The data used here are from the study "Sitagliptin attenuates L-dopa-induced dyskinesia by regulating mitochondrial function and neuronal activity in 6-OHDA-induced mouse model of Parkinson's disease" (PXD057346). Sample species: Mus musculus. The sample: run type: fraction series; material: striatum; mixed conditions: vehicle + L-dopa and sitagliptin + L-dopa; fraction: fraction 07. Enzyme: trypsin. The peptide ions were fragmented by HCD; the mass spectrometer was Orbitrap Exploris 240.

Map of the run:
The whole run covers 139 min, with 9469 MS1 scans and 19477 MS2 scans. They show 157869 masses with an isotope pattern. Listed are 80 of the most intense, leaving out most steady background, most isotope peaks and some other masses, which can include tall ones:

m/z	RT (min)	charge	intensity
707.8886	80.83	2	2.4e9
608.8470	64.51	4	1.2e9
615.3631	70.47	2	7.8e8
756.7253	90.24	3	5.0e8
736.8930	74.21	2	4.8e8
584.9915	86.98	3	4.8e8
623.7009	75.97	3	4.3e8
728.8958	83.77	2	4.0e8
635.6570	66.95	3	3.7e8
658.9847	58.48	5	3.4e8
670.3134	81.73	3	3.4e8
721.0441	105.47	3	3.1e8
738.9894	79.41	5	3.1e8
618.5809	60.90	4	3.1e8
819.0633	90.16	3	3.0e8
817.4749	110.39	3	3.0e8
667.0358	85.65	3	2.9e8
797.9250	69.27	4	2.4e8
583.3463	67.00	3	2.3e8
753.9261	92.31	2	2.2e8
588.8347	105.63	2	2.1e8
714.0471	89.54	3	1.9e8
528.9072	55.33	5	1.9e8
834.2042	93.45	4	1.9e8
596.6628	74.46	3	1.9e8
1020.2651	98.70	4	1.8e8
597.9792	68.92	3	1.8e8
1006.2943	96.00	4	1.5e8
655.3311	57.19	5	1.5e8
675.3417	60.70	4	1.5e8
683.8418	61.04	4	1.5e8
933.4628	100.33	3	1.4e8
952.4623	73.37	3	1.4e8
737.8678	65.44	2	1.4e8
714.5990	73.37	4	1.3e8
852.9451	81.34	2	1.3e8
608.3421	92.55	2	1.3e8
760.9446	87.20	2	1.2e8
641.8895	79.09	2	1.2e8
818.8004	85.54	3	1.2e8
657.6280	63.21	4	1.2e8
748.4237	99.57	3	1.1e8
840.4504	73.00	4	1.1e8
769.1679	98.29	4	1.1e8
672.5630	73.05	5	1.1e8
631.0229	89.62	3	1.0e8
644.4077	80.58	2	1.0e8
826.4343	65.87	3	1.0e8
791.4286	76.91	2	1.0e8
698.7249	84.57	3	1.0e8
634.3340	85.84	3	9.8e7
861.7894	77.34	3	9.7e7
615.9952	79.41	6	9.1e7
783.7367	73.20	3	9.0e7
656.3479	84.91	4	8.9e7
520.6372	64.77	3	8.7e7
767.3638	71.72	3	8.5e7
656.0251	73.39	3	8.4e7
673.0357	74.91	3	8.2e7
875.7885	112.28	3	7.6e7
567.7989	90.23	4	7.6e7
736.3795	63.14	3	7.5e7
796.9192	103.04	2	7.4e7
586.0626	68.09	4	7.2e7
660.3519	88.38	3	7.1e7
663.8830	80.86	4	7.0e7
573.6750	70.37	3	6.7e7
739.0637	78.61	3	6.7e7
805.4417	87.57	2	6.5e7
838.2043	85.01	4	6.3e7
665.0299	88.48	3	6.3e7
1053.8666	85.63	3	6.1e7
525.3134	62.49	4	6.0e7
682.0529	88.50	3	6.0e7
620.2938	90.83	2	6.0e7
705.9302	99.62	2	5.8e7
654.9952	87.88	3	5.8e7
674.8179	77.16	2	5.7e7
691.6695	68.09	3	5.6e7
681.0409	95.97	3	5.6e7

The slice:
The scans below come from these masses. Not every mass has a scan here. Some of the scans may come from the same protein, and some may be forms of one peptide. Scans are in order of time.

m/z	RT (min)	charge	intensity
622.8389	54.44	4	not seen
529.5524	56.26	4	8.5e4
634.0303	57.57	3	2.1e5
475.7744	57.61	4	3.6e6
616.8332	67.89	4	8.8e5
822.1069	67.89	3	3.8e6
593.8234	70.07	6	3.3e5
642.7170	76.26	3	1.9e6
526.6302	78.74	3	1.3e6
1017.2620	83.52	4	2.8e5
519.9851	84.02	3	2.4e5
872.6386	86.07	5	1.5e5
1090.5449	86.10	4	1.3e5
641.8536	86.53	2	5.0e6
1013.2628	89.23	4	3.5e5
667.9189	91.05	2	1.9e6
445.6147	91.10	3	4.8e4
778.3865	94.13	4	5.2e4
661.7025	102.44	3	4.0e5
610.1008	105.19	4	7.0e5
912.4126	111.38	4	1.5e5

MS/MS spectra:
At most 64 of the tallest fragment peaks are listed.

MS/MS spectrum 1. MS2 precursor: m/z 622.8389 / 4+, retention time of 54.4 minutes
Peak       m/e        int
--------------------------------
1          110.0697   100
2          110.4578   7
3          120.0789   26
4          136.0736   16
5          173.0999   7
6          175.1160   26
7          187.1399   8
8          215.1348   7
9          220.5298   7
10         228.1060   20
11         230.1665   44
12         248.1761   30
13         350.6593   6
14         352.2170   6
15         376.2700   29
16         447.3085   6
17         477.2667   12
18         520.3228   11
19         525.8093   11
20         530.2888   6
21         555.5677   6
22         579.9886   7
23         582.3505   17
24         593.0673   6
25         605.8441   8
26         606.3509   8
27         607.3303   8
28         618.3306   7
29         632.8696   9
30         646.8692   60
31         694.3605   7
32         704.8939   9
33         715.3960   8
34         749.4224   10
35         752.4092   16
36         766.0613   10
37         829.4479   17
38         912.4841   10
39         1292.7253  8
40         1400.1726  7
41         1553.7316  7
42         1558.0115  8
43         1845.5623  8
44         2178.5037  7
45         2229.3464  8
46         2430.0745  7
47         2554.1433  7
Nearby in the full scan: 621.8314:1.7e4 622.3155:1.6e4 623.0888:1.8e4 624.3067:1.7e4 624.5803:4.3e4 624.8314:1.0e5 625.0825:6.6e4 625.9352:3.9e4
ID: (+229.16)-LRAPPNATLEHFYQTSGK(+229.16) (0.90)
Source protein: Ceramide synthase 2 (Cers2, Q924Z4)
Assignments:
110.0697 immonium H
120.0789 immonium F
136.0736 immonium Y
187.1399 int. TL-CO
215.1348 int. TL
230.1665 whole tag
376.2700 y1
477.2667 b11^3
520.3228 y3
525.8093 b8^2
582.3505 b9^2
618.3306 p-H2O^4
646.8692 b10^2
715.3960 b11^2
749.4224 y5
912.4841 y6
1292.7253 b10

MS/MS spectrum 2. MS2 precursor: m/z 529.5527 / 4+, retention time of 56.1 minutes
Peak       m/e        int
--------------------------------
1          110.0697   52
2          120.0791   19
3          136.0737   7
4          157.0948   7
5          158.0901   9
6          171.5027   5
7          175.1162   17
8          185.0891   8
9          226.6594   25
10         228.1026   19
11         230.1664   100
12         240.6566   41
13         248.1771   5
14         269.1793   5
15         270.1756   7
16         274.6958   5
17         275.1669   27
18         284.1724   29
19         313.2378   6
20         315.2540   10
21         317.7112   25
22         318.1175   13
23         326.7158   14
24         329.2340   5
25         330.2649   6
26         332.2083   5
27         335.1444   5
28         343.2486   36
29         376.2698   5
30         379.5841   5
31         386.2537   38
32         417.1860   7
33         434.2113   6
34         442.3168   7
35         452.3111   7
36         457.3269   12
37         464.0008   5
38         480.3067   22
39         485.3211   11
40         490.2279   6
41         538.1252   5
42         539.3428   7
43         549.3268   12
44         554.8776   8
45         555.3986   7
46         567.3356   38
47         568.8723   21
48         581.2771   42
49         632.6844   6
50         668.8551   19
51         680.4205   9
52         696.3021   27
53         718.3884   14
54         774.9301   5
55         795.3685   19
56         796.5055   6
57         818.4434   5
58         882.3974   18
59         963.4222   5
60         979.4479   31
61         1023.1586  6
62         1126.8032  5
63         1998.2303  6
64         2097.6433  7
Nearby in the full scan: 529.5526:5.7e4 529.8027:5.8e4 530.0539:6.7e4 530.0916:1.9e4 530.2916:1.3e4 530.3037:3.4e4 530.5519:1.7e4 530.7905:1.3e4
ID: (+229.16)-LHSLVK(+229.16)PSVDFVC(+57.02)R (0.99)
Source protein: Glutathione S-transferase LANCL1 (Lancl1, O89112)
Assignments:
110.0697 immonium H
120.0791 immonium F
157.0948 int. PS-CO
158.0901 y1-NH3
175.1162 y1
185.0891 int. PS
230.1664 whole tag
240.6566 b2^2
275.1669 b3-H2O^2
284.1724 b3^2
315.2540 a1
318.1175 y2-NH3
335.1444 y2
343.2486 b1
379.5841 b6^3
417.1860 y3-NH3
434.2113 y3
452.3111 a2
457.3269 int. VK(+229.16)
480.3067 b2
490.2279 y8^2
539.3428 a3
549.3268 b3-H2O
567.3356 b3
568.8723 b6^2
581.2771 y4
668.8551 y9^2
680.4205 b4
696.3021 y5
718.3884 y10^2
774.9301 y11^2
795.3685 y6
818.4434 y12^2
882.3974 y7
979.4479 y8

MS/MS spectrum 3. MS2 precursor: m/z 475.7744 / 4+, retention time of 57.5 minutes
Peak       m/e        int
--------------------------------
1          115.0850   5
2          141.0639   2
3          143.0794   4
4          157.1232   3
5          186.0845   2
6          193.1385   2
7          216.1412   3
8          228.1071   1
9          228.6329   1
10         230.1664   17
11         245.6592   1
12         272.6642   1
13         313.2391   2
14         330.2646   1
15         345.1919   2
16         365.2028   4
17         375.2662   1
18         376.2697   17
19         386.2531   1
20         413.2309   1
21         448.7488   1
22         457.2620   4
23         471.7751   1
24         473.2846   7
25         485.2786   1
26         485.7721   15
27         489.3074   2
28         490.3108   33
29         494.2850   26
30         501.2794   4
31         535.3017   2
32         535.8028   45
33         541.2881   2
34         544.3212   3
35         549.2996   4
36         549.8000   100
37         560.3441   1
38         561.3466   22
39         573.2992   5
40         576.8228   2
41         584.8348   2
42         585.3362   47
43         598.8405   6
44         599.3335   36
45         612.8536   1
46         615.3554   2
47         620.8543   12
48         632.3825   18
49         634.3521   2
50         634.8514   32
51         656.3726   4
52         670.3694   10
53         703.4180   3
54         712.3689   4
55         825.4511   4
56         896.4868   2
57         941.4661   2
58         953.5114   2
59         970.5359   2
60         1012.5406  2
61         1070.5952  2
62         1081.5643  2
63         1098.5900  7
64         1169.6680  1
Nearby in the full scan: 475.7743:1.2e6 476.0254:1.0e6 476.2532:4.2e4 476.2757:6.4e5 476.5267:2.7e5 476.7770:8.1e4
ID: (+229.16)-DLDRIAGQVAAANK(+229.16) (0.99)
Source protein: Small ribosomal subunit protein eS19 (Rps19, Q9CZX8)
Assignments:
115.0850 int. AA-CO
143.0794 int. AA
186.0845 int. GQ
230.1664 whole tag
245.6592 y2^2
272.6642 y3-NH3^2
345.1919 b1
365.2028 b4^2
376.2697 y1
413.2309 b5-NH3^2
448.7488 b6-NH3^2
457.2620 b6^2
473.2846 y2-NH3
485.7721 b7^2
490.3108 y2
494.2850 y8^2
541.2881 b8-NH3^2
544.3212 y3-NH3
549.8000 b8^2
561.3466 y3
573.2992 b3
599.3335 b9^2
615.3554 y4-NH3
632.3825 y4
634.8514 b10^2
670.3694 b11^2
703.4180 y5
712.3689 b4-NH3
825.4511 b5-NH3
896.4868 b6-NH3
953.5114 b7-NH3
970.5359 b7
1070.5952 a8
1081.5643 b8-NH3
1098.5900 b8

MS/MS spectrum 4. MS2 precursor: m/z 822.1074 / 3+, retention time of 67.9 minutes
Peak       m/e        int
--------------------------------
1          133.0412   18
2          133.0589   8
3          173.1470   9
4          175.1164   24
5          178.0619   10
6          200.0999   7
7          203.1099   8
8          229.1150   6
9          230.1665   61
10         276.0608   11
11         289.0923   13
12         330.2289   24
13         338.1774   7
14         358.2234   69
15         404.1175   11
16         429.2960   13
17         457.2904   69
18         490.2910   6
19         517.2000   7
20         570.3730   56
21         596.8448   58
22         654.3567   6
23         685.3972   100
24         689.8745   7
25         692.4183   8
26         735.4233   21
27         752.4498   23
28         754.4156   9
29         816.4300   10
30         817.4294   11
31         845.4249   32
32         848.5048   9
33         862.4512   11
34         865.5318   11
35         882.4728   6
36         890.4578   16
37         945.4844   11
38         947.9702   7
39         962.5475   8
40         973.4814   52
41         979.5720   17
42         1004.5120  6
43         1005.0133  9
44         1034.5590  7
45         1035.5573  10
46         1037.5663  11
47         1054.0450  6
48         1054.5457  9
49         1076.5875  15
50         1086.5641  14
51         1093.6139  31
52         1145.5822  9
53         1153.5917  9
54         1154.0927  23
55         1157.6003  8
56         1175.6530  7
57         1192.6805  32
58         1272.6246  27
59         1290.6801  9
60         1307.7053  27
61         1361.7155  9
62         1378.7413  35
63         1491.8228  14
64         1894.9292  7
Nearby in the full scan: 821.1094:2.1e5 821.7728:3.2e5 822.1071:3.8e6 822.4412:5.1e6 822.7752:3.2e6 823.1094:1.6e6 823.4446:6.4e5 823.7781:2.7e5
ID: (+229.16)-QVIDC(+57.02)QLADVNNLGK(+229.16)YR (0.99)
Source protein: Cytosol aminopeptidase (Lap3, Q9CPY7)
Assignments:
133.0412 immonium C(cam)
175.1164 y1
229.1150 int. ID
230.1665 whole tag
276.0608 int. DC(+57.02)
289.0923 int. C(+57.02)Q
330.2289 a1
338.1774 y2
358.2234 b1
404.1175 int. DC(+57.02)Q
429.2960 a2
457.2904 b2
490.2910 y6^2
517.2000 int. IDC(+57.02)Q
570.3730 b3
596.8448 y8^2
654.3567 y9^2
685.3972 b4
689.8745 y10^2
735.4233 y4-NH3
752.4498 y4
816.4300 p-NH3^3
817.4294 a5
845.4249 b5
848.5048 y5-NH3
865.5318 y5
890.4578 y13^2
945.4844 a6
947.9702 y14^2
962.5475 y6-NH3
973.4814 b6
979.5720 y6
1004.5120 y15^2
1005.0133 y15^2+i
1054.0450 y16^2
1054.5457 y16^2+i
1076.5875 y7-NH3
1086.5641 b7
1093.6139 y7
1157.6003 b8
1175.6530 y8-NH3
1192.6805 y8
1272.6246 b9
1290.6801 y9-NH3
1307.7053 y9
1361.7155 y10-NH3
1378.7413 y10
1491.8228 y11
1894.9292 y14

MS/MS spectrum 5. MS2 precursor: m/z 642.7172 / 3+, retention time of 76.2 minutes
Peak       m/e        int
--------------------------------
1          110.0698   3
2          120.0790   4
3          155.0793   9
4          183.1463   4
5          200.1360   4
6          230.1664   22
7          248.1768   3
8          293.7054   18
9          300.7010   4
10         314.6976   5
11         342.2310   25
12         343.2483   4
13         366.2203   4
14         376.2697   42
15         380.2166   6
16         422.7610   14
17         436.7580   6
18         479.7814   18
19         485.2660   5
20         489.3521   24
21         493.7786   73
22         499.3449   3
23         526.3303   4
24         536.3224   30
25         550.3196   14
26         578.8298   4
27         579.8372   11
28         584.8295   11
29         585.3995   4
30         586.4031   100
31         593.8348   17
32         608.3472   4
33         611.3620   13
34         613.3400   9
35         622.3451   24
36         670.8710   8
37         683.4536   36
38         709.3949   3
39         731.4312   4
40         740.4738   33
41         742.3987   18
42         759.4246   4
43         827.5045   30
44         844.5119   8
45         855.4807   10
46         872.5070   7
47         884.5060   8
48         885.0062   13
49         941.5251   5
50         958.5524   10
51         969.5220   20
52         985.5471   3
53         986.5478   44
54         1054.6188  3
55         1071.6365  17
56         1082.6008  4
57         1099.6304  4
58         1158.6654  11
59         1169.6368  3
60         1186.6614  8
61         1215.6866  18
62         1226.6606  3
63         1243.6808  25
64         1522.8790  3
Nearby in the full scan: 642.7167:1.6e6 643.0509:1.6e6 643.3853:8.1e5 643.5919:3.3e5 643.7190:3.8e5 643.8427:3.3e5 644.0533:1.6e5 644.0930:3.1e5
ID: (+229.16)-LREMLNISGPPLK(+229.16) (0.99)
Source protein: Cytosol aminopeptidase (Lap3, Q9CPY7)
Assignments:
155.0793 int. GP
230.1664 whole tag
293.7054 y3^2
314.6976 b3^2
342.2310 y4^2
343.2483 b1
376.2697 y1
380.2166 b4^2
436.7580 b5^2
485.2660 b6-NH3^2
489.3521 y2
493.7786 b6^2
499.3449 b2
550.3196 b7^2
584.8295 b8-H2O^2
586.4031 y3
593.8348 b8^2
611.3620 b3-NH3
613.3400 b9-H2O^2
622.3451 b9^2
670.8710 b10^2
683.4536 y4
731.4312 a4
740.4738 y5
742.3987 b4-NH3
759.4246 b4
827.5045 y6
844.5119 a5
855.4807 b5-NH3
872.5070 b5
958.5524 a6
969.5220 b6-NH3
986.5478 b6
1071.6365 a7
1082.6008 b7-NH3
1099.6304 b7
1158.6654 a8
1169.6368 b8-NH3
1186.6614 b8
1215.6866 a9
1226.6606 b9-NH3
1243.6808 b9

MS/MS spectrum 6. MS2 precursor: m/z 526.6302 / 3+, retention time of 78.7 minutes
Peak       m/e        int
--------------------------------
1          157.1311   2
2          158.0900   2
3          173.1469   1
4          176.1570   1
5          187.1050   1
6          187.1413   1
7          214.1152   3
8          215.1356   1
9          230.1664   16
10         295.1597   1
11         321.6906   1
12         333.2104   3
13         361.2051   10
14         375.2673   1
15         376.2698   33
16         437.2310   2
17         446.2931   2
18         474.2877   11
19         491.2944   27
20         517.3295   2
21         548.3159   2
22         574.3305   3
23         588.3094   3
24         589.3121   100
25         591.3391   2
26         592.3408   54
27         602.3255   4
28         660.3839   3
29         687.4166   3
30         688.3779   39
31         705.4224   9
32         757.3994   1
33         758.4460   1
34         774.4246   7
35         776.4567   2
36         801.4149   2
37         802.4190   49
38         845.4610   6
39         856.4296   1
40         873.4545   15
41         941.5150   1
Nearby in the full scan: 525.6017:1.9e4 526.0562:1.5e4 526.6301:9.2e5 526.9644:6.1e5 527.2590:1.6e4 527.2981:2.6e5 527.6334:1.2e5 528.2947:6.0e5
ID: (+229.16)-MIDVNALTDK(+229.16) (0.99)
Source protein: Xaa-Pro aminopeptidase 1 (Xpnpep1, Q6P1B1)
Assignments:
187.1413 int. LT-CO
214.1152 int. VN
215.1356 int. LT
230.1664 whole tag
333.2104 a1
361.2051 b1
376.2698 y1
446.2931 a2
474.2877 b2
491.2944 y2
574.3305 y3-H2O
589.3121 b3
592.3408 y3
660.3839 a4
687.4166 y4-H2O
688.3779 b4
705.4224 y4
758.4460 y5-H2O
774.4246 a5
776.4567 y5
802.4190 b5
845.4610 a6
856.4296 b6-NH3
873.4545 b6

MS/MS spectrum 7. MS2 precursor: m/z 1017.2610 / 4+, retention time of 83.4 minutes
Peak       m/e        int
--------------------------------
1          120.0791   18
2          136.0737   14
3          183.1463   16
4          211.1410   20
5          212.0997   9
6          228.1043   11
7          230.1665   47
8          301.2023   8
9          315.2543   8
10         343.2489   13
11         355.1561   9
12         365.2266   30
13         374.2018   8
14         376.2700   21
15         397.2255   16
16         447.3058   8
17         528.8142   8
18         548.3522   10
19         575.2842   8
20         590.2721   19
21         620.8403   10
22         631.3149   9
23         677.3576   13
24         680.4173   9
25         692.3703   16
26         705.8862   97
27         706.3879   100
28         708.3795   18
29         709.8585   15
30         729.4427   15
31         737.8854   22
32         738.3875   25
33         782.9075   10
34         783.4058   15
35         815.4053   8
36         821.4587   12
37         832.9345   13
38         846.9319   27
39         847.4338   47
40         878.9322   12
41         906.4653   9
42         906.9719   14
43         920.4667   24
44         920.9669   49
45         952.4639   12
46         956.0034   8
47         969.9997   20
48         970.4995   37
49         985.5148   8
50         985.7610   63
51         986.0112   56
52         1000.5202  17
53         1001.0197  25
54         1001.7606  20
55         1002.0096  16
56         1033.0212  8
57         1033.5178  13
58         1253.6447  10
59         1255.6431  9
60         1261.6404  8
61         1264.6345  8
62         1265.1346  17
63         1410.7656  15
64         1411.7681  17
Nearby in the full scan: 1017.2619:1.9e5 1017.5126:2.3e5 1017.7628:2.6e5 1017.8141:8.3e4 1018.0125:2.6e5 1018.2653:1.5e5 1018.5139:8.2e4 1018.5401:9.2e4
ID: (+229.16)-SSSGM(+15.99)PIRIENPNQFVPLYTDPQEVLDM(+15.99)RNK(+229.16) (0.60)
Source protein: Beta-adducin (Add2, Q9QYB8), if the peptide is right
Assignments:
120.0791 immonium F
136.0737 immonium Y
230.1665 whole tag
365.2266 y4-CH4SO^2
376.2700 y1
397.2255 y4^2
631.3149 b5-CH4SO
705.8862 y10-CH4SO^2
706.3879 y10-CH4SO^2+i
729.4427 y4-CH4SO
737.8854 y10^2
738.3875 y10^2+i
878.9322 b14^2
952.4639 b15^2
1410.7656 y10-CH4SO
1411.7681 y10-CH4SO+i

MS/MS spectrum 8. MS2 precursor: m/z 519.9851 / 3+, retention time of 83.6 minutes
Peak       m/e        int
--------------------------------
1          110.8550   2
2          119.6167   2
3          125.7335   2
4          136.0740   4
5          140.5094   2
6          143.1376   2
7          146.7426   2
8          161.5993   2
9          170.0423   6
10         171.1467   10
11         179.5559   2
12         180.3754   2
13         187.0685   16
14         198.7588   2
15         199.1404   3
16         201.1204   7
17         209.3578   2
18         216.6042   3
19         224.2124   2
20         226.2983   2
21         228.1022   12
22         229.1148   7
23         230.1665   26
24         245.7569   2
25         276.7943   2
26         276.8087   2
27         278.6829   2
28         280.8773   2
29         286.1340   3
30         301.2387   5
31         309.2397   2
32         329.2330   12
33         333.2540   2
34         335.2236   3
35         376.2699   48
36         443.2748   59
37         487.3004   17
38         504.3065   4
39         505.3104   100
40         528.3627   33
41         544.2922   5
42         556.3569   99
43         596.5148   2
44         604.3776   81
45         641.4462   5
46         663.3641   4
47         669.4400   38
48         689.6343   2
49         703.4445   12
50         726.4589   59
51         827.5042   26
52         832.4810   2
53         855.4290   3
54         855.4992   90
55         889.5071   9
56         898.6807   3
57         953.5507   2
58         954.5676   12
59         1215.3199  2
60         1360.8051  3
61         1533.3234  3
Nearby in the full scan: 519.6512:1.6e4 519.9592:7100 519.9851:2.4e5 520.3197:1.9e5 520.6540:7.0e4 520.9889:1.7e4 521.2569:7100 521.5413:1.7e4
ID: (+229.16)-VNILGEVVEK(+229.16) (0.99)
Source protein: Beta-adducin (Add2, Q9QYB8)
Assignments:
171.1467 int. VV-CO
187.0685 int. GE
199.1404 int. VV
201.1204 int. EV-CO
229.1148 int. EV
230.1665 whole tag
286.1340 int. GEV
301.2387 a1
329.2330 b1
376.2699 y1
443.2748 b2
487.3004 y2-H2O
505.3104 y2
528.3627 a3
556.3569 b3
604.3776 y3
641.4462 a4
669.4400 b4
703.4445 y4
726.4589 b5
827.5042 a6
832.4810 y5
855.4992 b6
889.5071 y6
954.5676 b7

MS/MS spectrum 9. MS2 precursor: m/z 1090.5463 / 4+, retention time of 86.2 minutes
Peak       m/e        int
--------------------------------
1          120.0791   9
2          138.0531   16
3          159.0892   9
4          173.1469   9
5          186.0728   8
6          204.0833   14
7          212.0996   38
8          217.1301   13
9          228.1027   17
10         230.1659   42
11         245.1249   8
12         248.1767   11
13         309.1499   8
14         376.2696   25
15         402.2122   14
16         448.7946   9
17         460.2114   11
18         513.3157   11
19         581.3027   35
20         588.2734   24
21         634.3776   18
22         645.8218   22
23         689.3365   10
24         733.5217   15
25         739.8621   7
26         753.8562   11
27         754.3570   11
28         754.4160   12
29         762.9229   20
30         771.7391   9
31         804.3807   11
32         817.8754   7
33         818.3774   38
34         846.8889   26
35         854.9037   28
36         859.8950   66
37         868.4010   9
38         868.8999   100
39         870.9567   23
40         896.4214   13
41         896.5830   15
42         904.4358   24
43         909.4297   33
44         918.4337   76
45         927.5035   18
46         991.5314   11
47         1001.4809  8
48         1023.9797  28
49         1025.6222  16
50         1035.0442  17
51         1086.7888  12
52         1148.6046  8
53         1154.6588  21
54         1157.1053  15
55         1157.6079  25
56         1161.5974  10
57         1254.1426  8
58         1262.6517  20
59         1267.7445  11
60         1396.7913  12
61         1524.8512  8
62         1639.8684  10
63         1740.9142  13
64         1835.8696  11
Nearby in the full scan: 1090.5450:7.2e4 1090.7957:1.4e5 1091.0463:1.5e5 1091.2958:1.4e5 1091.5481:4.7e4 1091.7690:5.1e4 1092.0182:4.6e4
ID: (+229.16)-GDADTK(+229.16)DESEETVPNPFSQLTDQELEEYK(+229.16)K(+229.16) (0.99)
Source protein: Beta-adducin (Add2, Q9QYB8)
Assignments:
120.0791 immonium F
212.0996 int. PN
217.1301 int. PF-CO
230.1659 whole tag
245.1249 int. PF
309.1499 int. PNP
376.2696 y1
402.2122 b2
448.7946 y3^2
460.2114 int. PFSQ
513.3157 y4^2
581.3027 b7^2
588.2734 b4
634.3776 y6^2
645.8218 b8^2
689.3365 b9^2
733.5217 y2
753.8562 b10^2
754.3570 b10^2+i
754.4160 y8-NH3^2
762.9229 y8^2
771.7391 y15^3
818.3774 b11^2
859.8950 b12-H2O^2
868.8999 b12^2
870.9567 y10^2
896.5830 y3
909.4297 b13-H2O^2
918.4337 b13^2
927.5035 y11^2
991.5314 y12^2
1023.9797 b15^2
1025.6222 y4
1035.0442 y13^2
1154.6588 y5
1157.1053 y15^2
1157.6079 y15^2+i
1161.5974 b7
1254.1426 y17-NH3^2
1262.6517 y17^2
1267.7445 y6
1396.7913 y7
1524.8512 y8
1639.8684 y9
1740.9142 y10
1835.8696 b13

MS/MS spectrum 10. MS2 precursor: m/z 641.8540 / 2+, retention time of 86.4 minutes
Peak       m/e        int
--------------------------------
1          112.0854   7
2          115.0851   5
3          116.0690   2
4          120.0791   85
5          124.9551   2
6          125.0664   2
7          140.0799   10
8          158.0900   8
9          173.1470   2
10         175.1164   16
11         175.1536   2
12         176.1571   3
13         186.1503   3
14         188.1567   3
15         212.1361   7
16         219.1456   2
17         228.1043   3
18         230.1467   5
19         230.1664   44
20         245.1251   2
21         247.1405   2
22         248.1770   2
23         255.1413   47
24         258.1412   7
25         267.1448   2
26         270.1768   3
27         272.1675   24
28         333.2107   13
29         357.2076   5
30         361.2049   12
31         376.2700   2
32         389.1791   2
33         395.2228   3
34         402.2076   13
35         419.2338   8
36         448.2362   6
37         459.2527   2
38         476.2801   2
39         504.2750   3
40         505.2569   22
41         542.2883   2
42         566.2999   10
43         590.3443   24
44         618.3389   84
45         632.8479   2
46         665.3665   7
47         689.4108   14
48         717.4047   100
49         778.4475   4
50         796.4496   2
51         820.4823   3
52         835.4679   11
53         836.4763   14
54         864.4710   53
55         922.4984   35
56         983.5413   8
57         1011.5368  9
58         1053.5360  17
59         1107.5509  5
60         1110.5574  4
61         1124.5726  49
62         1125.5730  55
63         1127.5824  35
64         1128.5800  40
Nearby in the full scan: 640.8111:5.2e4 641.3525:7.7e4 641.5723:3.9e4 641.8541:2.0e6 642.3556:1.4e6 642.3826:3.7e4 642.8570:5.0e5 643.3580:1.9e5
ID: (+229.16)-MSGLVFFPR (0.99)
Source protein: Nuclease EXOG, mitochondrial (Exog, Q8C163)
Assignments:
112.0854 immonium R-NH3
120.0791 immonium F
158.0900 y1-NH3
175.1164 y1
219.1456 int. VF-CO
230.1664 whole tag
245.1251 int. FP
247.1405 int. VF
255.1413 y2-NH3
258.1412 int. SGL
270.1768 int. GLV
272.1675 y2
333.2107 a1
357.2076 int. SGLV
361.2049 b1
402.2076 y3-NH3
419.2338 y3
448.2362 b2
505.2569 b3
566.2999 y4
590.3443 a4
618.3389 b4
632.8479 p-H2O^2
665.3665 y5
689.4108 a5
717.4047 b5
778.4475 y6
835.4679 y7
836.4763 a6
864.4710 b6
922.4984 y8
983.5413 a7
1011.5368 b7

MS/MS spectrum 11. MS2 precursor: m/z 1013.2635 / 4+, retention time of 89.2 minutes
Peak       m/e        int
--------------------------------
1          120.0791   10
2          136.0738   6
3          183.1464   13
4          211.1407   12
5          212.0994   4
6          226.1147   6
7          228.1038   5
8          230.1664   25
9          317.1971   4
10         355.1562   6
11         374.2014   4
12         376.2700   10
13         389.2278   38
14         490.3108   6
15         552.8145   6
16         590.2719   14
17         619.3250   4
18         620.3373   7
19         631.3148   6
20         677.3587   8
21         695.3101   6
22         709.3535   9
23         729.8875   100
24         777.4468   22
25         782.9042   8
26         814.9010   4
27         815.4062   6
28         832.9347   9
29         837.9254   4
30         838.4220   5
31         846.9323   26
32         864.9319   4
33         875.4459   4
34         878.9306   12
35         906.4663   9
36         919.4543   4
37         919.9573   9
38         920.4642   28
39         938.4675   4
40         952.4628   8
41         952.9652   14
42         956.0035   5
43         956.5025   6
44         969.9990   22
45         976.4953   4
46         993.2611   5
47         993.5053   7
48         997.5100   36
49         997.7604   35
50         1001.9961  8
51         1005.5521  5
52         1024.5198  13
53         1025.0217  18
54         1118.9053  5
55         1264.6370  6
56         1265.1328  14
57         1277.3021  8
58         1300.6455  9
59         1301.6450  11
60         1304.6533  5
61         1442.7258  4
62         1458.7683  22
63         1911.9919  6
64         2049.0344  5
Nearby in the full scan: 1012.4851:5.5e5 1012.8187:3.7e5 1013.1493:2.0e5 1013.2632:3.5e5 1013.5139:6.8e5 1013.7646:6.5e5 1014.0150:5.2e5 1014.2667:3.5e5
ID: (+229.16)-SSSGM(+15.99)PIRIENPNQFVPLYTDPQEVLDMRNK(+229.16) (0.90)
Source protein: Beta-adducin (Add2, Q9QYB8)
Assignments:
120.0791 immonium F
136.0738 immonium Y
230.1664 whole tag
317.1971 b1
355.1562 int. PQE
374.2014 int. PLY
376.2700 y1
389.2278 y4^2
490.3108 y2
552.8145 y7^2
590.2719 int. PLYTD
631.3148 b5-CH4SO
695.3101 b5
709.3535 b11^2
729.8875 y10^2
777.4468 y4
814.9010 b13^2
815.4062 b13^2+i
837.9254 y12^2
838.4220 y12^2+i
875.4459 y5-NH3
878.9306 b14^2
919.4543 y13^2
919.9573 y13^2+i
952.4628 b15^2
952.9652 b15^2+i
1001.9961 b16^2
1005.5521 y6
1024.5198 y15^2
1025.0217 y15^2+i
1458.7683 y10

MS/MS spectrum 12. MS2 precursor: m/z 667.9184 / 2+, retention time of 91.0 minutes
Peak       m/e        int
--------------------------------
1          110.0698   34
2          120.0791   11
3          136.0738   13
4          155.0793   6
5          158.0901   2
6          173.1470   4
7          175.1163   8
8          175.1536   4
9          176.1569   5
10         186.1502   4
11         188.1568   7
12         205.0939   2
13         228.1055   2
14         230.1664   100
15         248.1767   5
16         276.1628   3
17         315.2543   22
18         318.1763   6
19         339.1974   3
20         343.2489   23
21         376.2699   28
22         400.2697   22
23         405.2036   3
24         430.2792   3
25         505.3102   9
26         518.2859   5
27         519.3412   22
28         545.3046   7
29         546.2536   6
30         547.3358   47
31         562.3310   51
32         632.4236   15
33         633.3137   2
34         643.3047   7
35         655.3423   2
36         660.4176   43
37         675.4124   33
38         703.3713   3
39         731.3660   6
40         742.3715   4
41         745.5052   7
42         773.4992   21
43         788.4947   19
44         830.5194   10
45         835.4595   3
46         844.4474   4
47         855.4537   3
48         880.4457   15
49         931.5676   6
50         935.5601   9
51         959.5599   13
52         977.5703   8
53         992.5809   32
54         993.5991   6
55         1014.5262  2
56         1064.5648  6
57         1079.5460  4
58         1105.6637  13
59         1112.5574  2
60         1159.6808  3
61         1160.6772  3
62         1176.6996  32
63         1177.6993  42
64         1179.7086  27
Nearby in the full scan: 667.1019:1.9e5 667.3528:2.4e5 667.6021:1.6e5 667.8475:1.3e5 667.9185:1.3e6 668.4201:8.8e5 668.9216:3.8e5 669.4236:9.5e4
ID: (+229.16)-LGFLLGEK(+229.16) (0.99)
Source protein: Protein TANC2 (Tanc2, A2A690)
Assignments:
120.0791 immonium F
205.0939 int. GF
230.1664 whole tag
315.2543 a1
318.1763 int. GFL
343.2489 b1
376.2699 y1
400.2697 b2
505.3102 y2
519.3412 a3
545.3046 y3-NH3
547.3358 b3
562.3310 y3
632.4236 a4
660.4176 b4
675.4124 y4
745.5052 a5
773.4992 b5
788.4947 y5
830.5194 b6
931.5676 a7
935.5601 y6
959.5599 b7
992.5809 y7

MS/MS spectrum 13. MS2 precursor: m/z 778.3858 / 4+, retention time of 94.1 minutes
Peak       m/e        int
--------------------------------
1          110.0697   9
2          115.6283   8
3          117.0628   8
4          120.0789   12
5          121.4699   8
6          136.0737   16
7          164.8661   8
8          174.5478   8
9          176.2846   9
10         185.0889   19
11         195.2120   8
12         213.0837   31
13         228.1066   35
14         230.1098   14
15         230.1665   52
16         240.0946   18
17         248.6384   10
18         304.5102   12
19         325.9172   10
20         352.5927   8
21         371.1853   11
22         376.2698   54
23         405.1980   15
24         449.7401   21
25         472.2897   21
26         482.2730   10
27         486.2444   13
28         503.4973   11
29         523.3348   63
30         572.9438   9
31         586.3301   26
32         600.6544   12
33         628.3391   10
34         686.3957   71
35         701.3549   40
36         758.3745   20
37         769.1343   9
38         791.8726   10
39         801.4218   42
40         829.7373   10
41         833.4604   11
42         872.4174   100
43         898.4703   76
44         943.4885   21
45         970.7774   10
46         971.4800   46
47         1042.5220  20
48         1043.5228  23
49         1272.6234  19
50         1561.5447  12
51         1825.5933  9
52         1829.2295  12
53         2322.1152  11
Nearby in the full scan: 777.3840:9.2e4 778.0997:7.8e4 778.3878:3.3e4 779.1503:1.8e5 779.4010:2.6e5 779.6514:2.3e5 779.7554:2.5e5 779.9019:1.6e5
ID: (+229.16)-IEGGN(+0.98)GNVATQQNSLEQLEPDYFK(+229.16) (0.90)
Source protein: Receptor-binding cancer antigen expressed on SiSo cells (Ebag9, Q9D0V7)
Assignments:
120.0789 immonium F
136.0737 immonium Y
185.0889 int. PD-CO
213.0837 int. PD
230.1098 int. TQ
230.1665 whole tag
371.1853 int. LEQ
376.2698 y1
449.7401 y5^2
472.2897 b2
523.3348 y2
586.3301 b4
686.3957 y3
701.3549 b5
758.3745 b6
801.4218 y4
872.4174 b7
898.4703 y5
943.4885 a8
971.4800 b8
1042.5220 b9
1043.5228 b9+i

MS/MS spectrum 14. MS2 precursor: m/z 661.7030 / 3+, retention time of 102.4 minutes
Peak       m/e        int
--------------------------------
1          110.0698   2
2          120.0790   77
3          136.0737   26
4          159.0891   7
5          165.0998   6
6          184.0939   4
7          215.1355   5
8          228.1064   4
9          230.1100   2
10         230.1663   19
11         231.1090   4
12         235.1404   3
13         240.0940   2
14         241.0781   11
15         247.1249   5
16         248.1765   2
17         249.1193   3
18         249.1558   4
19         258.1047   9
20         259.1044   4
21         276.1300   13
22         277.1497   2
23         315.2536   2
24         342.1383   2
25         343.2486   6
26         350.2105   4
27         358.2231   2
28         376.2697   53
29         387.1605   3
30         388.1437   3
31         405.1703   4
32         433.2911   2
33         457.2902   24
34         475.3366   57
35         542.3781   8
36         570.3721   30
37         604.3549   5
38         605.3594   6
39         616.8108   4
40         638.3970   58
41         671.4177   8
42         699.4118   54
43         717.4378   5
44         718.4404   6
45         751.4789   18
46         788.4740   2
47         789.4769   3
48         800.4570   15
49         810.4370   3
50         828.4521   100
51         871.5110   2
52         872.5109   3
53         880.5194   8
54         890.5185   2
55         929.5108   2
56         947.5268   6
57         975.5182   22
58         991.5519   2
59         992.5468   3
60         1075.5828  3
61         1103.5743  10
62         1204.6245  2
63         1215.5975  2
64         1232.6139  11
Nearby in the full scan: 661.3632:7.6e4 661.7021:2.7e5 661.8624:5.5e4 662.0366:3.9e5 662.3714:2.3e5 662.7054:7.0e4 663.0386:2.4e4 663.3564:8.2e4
ID: (+229.16)-LNLEEFQQLYVK(+229.16) via the M+1 peak (0.90)
Source protein: Visinin-like protein 1 (Vsnl1, P62761)
Assignments:
120.0790 immonium F
136.0737 immonium Y
230.1663 whole tag
249.1558 int. LY-CO
276.1300 int. FQ
277.1497 int. LY
315.2536 a1
343.2486 b1
376.2697 y1
387.1605 int. EFQ-H2O
405.1703 int. EFQ
457.2902 b2
475.3366 y2
542.3781 a3
570.3721 b3
638.3970 y3
671.4177 a4
699.4118 b4
751.4789 y4
800.4570 a5
810.4370 b5-H2O
828.4521 b5
947.5268 a6
975.5182 b6
991.5519 p^2
1075.5828 a7
1103.5743 b7

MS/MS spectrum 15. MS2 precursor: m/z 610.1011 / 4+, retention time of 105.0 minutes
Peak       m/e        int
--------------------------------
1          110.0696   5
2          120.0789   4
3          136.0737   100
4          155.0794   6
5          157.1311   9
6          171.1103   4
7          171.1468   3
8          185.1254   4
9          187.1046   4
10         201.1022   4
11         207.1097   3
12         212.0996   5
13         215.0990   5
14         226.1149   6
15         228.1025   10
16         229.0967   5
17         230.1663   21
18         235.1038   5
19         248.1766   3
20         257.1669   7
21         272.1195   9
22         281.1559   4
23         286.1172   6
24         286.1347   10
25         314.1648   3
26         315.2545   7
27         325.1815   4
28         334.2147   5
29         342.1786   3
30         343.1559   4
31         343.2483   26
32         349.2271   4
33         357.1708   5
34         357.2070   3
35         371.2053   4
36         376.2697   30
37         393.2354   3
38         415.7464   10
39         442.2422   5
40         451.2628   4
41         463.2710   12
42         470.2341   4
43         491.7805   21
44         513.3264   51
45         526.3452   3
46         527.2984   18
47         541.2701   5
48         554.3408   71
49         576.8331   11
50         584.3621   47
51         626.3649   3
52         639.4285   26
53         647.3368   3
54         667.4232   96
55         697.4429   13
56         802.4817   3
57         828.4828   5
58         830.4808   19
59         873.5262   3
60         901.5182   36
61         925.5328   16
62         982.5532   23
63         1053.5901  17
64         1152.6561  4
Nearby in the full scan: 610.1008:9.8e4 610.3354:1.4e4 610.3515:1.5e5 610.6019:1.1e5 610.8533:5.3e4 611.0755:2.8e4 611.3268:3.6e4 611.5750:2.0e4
ID: (+229.16)-IPNIYAIGDVVAGPMLAHK(+229.16) (0.99)
Source protein: Dihydrolipoyl dehydrogenase, mitochondrial (Dld, O08749)
Assignments:
110.0696 immonium H
136.0737 immonium Y
155.0794 int. GP
157.1311 int. AI-CO
171.1103 int. IG
185.1254 int. AI
187.1046 int. DV-CO
201.1022 int. PM-CO
207.1097 int. YA-CO
212.0996 int. PN
215.0990 int. DV
226.1149 int. AGP
229.0967 int. PM
230.1663 whole tag
235.1038 int. YA
257.1669 y2^2
272.1195 int. GDV
286.1172 int. GPM
286.1347 int. IGD
314.1648 int. DVV
315.2545 a1
325.1815 int. PNI
342.1786 int. PML
343.2483 b1
349.2271 y4^2
357.1708 int. AIGD
376.2697 y1
463.2710 y6^2
491.7805 y7^2
513.3264 y2
526.3452 a3
527.2984 y8^2
554.3408 b3
576.8331 y9^2
584.3621 y3
626.3649 y10^2
639.4285 a4
667.4232 b4
697.4429 y4
828.4828 y5
830.4808 b5
873.5262 a6
901.5182 b6
925.5328 y6
982.5532 y7
1053.5901 y8
1152.6561 y9

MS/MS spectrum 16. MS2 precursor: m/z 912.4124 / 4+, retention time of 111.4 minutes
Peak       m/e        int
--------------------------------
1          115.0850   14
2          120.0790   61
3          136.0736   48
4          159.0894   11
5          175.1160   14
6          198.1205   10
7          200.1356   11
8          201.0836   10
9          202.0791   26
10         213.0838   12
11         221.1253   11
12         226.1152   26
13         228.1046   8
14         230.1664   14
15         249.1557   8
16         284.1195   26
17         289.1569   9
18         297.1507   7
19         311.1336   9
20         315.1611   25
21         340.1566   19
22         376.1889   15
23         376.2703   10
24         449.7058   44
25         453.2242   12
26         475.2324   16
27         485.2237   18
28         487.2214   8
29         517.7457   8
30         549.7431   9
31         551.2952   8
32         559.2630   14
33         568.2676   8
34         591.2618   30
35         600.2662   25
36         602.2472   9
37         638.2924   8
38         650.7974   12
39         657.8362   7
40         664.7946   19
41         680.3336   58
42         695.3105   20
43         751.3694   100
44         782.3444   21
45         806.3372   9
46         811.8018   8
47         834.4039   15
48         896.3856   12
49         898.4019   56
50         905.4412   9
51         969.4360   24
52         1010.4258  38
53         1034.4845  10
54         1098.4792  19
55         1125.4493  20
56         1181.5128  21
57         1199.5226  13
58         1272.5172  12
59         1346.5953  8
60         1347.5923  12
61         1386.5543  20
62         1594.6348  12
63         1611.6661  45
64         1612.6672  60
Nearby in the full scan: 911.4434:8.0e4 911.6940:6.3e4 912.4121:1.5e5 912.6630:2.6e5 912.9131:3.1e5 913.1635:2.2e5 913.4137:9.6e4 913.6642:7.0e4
ID: (+229.16)-FSSEAM(+15.99)AETFYLSNIVPQNFDNNSGYWNR (0.99)
Source protein: Nuclease EXOG, mitochondrial (Exog, Q8C163)
Assignments:
120.0790 immonium F
136.0736 immonium Y
159.0894 immonium W
175.1160 y1
198.1205 int. PQ-CO
201.0836 int. EA
202.0791 int. SN
226.1152 int. PQ
230.1664 whole tag
289.1569 y2
297.1507 int. LSN-H2O
311.1336 y4-NH3^2
315.1611 int. LSN
340.1566 int. PQN
475.2324 y3
487.2214 int. PQNF
551.2952 b3
602.2472 int. PQNFD
638.2924 y4
680.3336 b4
695.3105 y5
751.3694 b5
782.3444 y6
806.3372 y13^2
834.4039 b6-CH4SO
896.3856 y7
898.4019 b6
905.4412 b7-CH4SO
969.4360 b7
1010.4258 y8
1034.4845 b8-CH4SO
1098.4792 b8
1125.4493 y9
1181.5128 b9-H2O
1199.5226 b9
1272.5172 y10
1346.5953 b10
1347.5923 b10+i
1386.5543 y11
1594.6348 y13-NH3
1611.6661 y13
1612.6672 y13+i

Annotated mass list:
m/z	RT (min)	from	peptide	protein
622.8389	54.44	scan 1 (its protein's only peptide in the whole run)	(+229.16)-LRAPPNATLEHFYQTSGK(+229.16)	Cers2 (rests on one peptide)
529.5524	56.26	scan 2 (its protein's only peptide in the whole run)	(+229.16)-LHSLVK(+229.16)PSVDFVC(+57.02)R	Lancl1 (rests on one peptide)
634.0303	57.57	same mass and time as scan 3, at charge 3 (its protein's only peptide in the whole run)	(+229.16)-DLDRIAGQVAAANK(+229.16)	Rps19 (rests on one peptide)
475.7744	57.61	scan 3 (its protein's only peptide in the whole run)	(+229.16)-DLDRIAGQVAAANK(+229.16)	Rps19 (rests on one peptide)
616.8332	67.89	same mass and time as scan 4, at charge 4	(+229.16)-QVIDC(+57.02)QLADVNNLGK(+229.16)YR	Lap3
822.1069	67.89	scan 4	(+229.16)-QVIDC(+57.02)QLADVNNLGK(+229.16)YR	Lap3
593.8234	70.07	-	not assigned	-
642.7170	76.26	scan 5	(+229.16)-LREMLNISGPPLK(+229.16)	Lap3
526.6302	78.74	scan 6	(+229.16)-MIDVNALTDK(+229.16)	Xpnpep1
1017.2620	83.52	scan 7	(+229.16)-SSSGM(+15.99)PIRIENPNQFVPLYTDPQEVLDM(+15.99)RNK(+229.16) (uncertain)	Add2, if the peptide is right
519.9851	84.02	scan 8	(+229.16)-VNILGEVVEK(+229.16)	Add2
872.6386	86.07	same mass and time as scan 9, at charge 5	(+229.16)-GDADTK(+229.16)DESEETVPNPFSQLTDQELEEYK(+229.16)K(+229.16)	Add2
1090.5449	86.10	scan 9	(+229.16)-GDADTK(+229.16)DESEETVPNPFSQLTDQELEEYK(+229.16)K(+229.16)	Add2
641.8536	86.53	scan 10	(+229.16)-MSGLVFFPR	Exog
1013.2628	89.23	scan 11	(+229.16)-SSSGM(+15.99)PIRIENPNQFVPLYTDPQEVLDMRNK(+229.16)	Add2
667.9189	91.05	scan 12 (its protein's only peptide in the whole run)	(+229.16)-LGFLLGEK(+229.16)	Tanc2 (rests on one peptide)
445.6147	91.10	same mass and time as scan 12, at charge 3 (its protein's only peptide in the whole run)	(+229.16)-LGFLLGEK(+229.16)	Tanc2 (rests on one peptide)
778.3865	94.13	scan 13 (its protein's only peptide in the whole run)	(+229.16)-IEGGN(+0.98)GNVATQQNSLEQLEPDYFK(+229.16)	Ebag9 (rests on one peptide)
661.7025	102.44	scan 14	(+229.16)-LNLEEFQQLYVK(+229.16) via the M+1 peak	Vsnl1
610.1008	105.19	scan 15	(+229.16)-IPNIYAIGDVVAGPMLAHK(+229.16)	Dld
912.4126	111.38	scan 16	(+229.16)-FSSEAM(+15.99)AETFYLSNIVPQNFDNNSGYWNR	Exog

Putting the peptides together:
- Scans 4 and 5: 2 peptides of Cytosol aminopeptidase (Lap3, Q9CPY7). These scans cover residues 67-79 and 441-457 of its 519 residues.
- Scans 8, 9 and 11: 3 peptides of Beta-adducin (Add2, Q9QYB8). These scans cover residues 188-197, 471-501 and 541-570 of its 725 residues. Scan 7 may belong here too.
- Scans 10 and 16: 2 peptides of Nuclease EXOG, mitochondrial (Exog, Q8C163). These scans cover residues 149-177 and 275-283 of its 368 residues.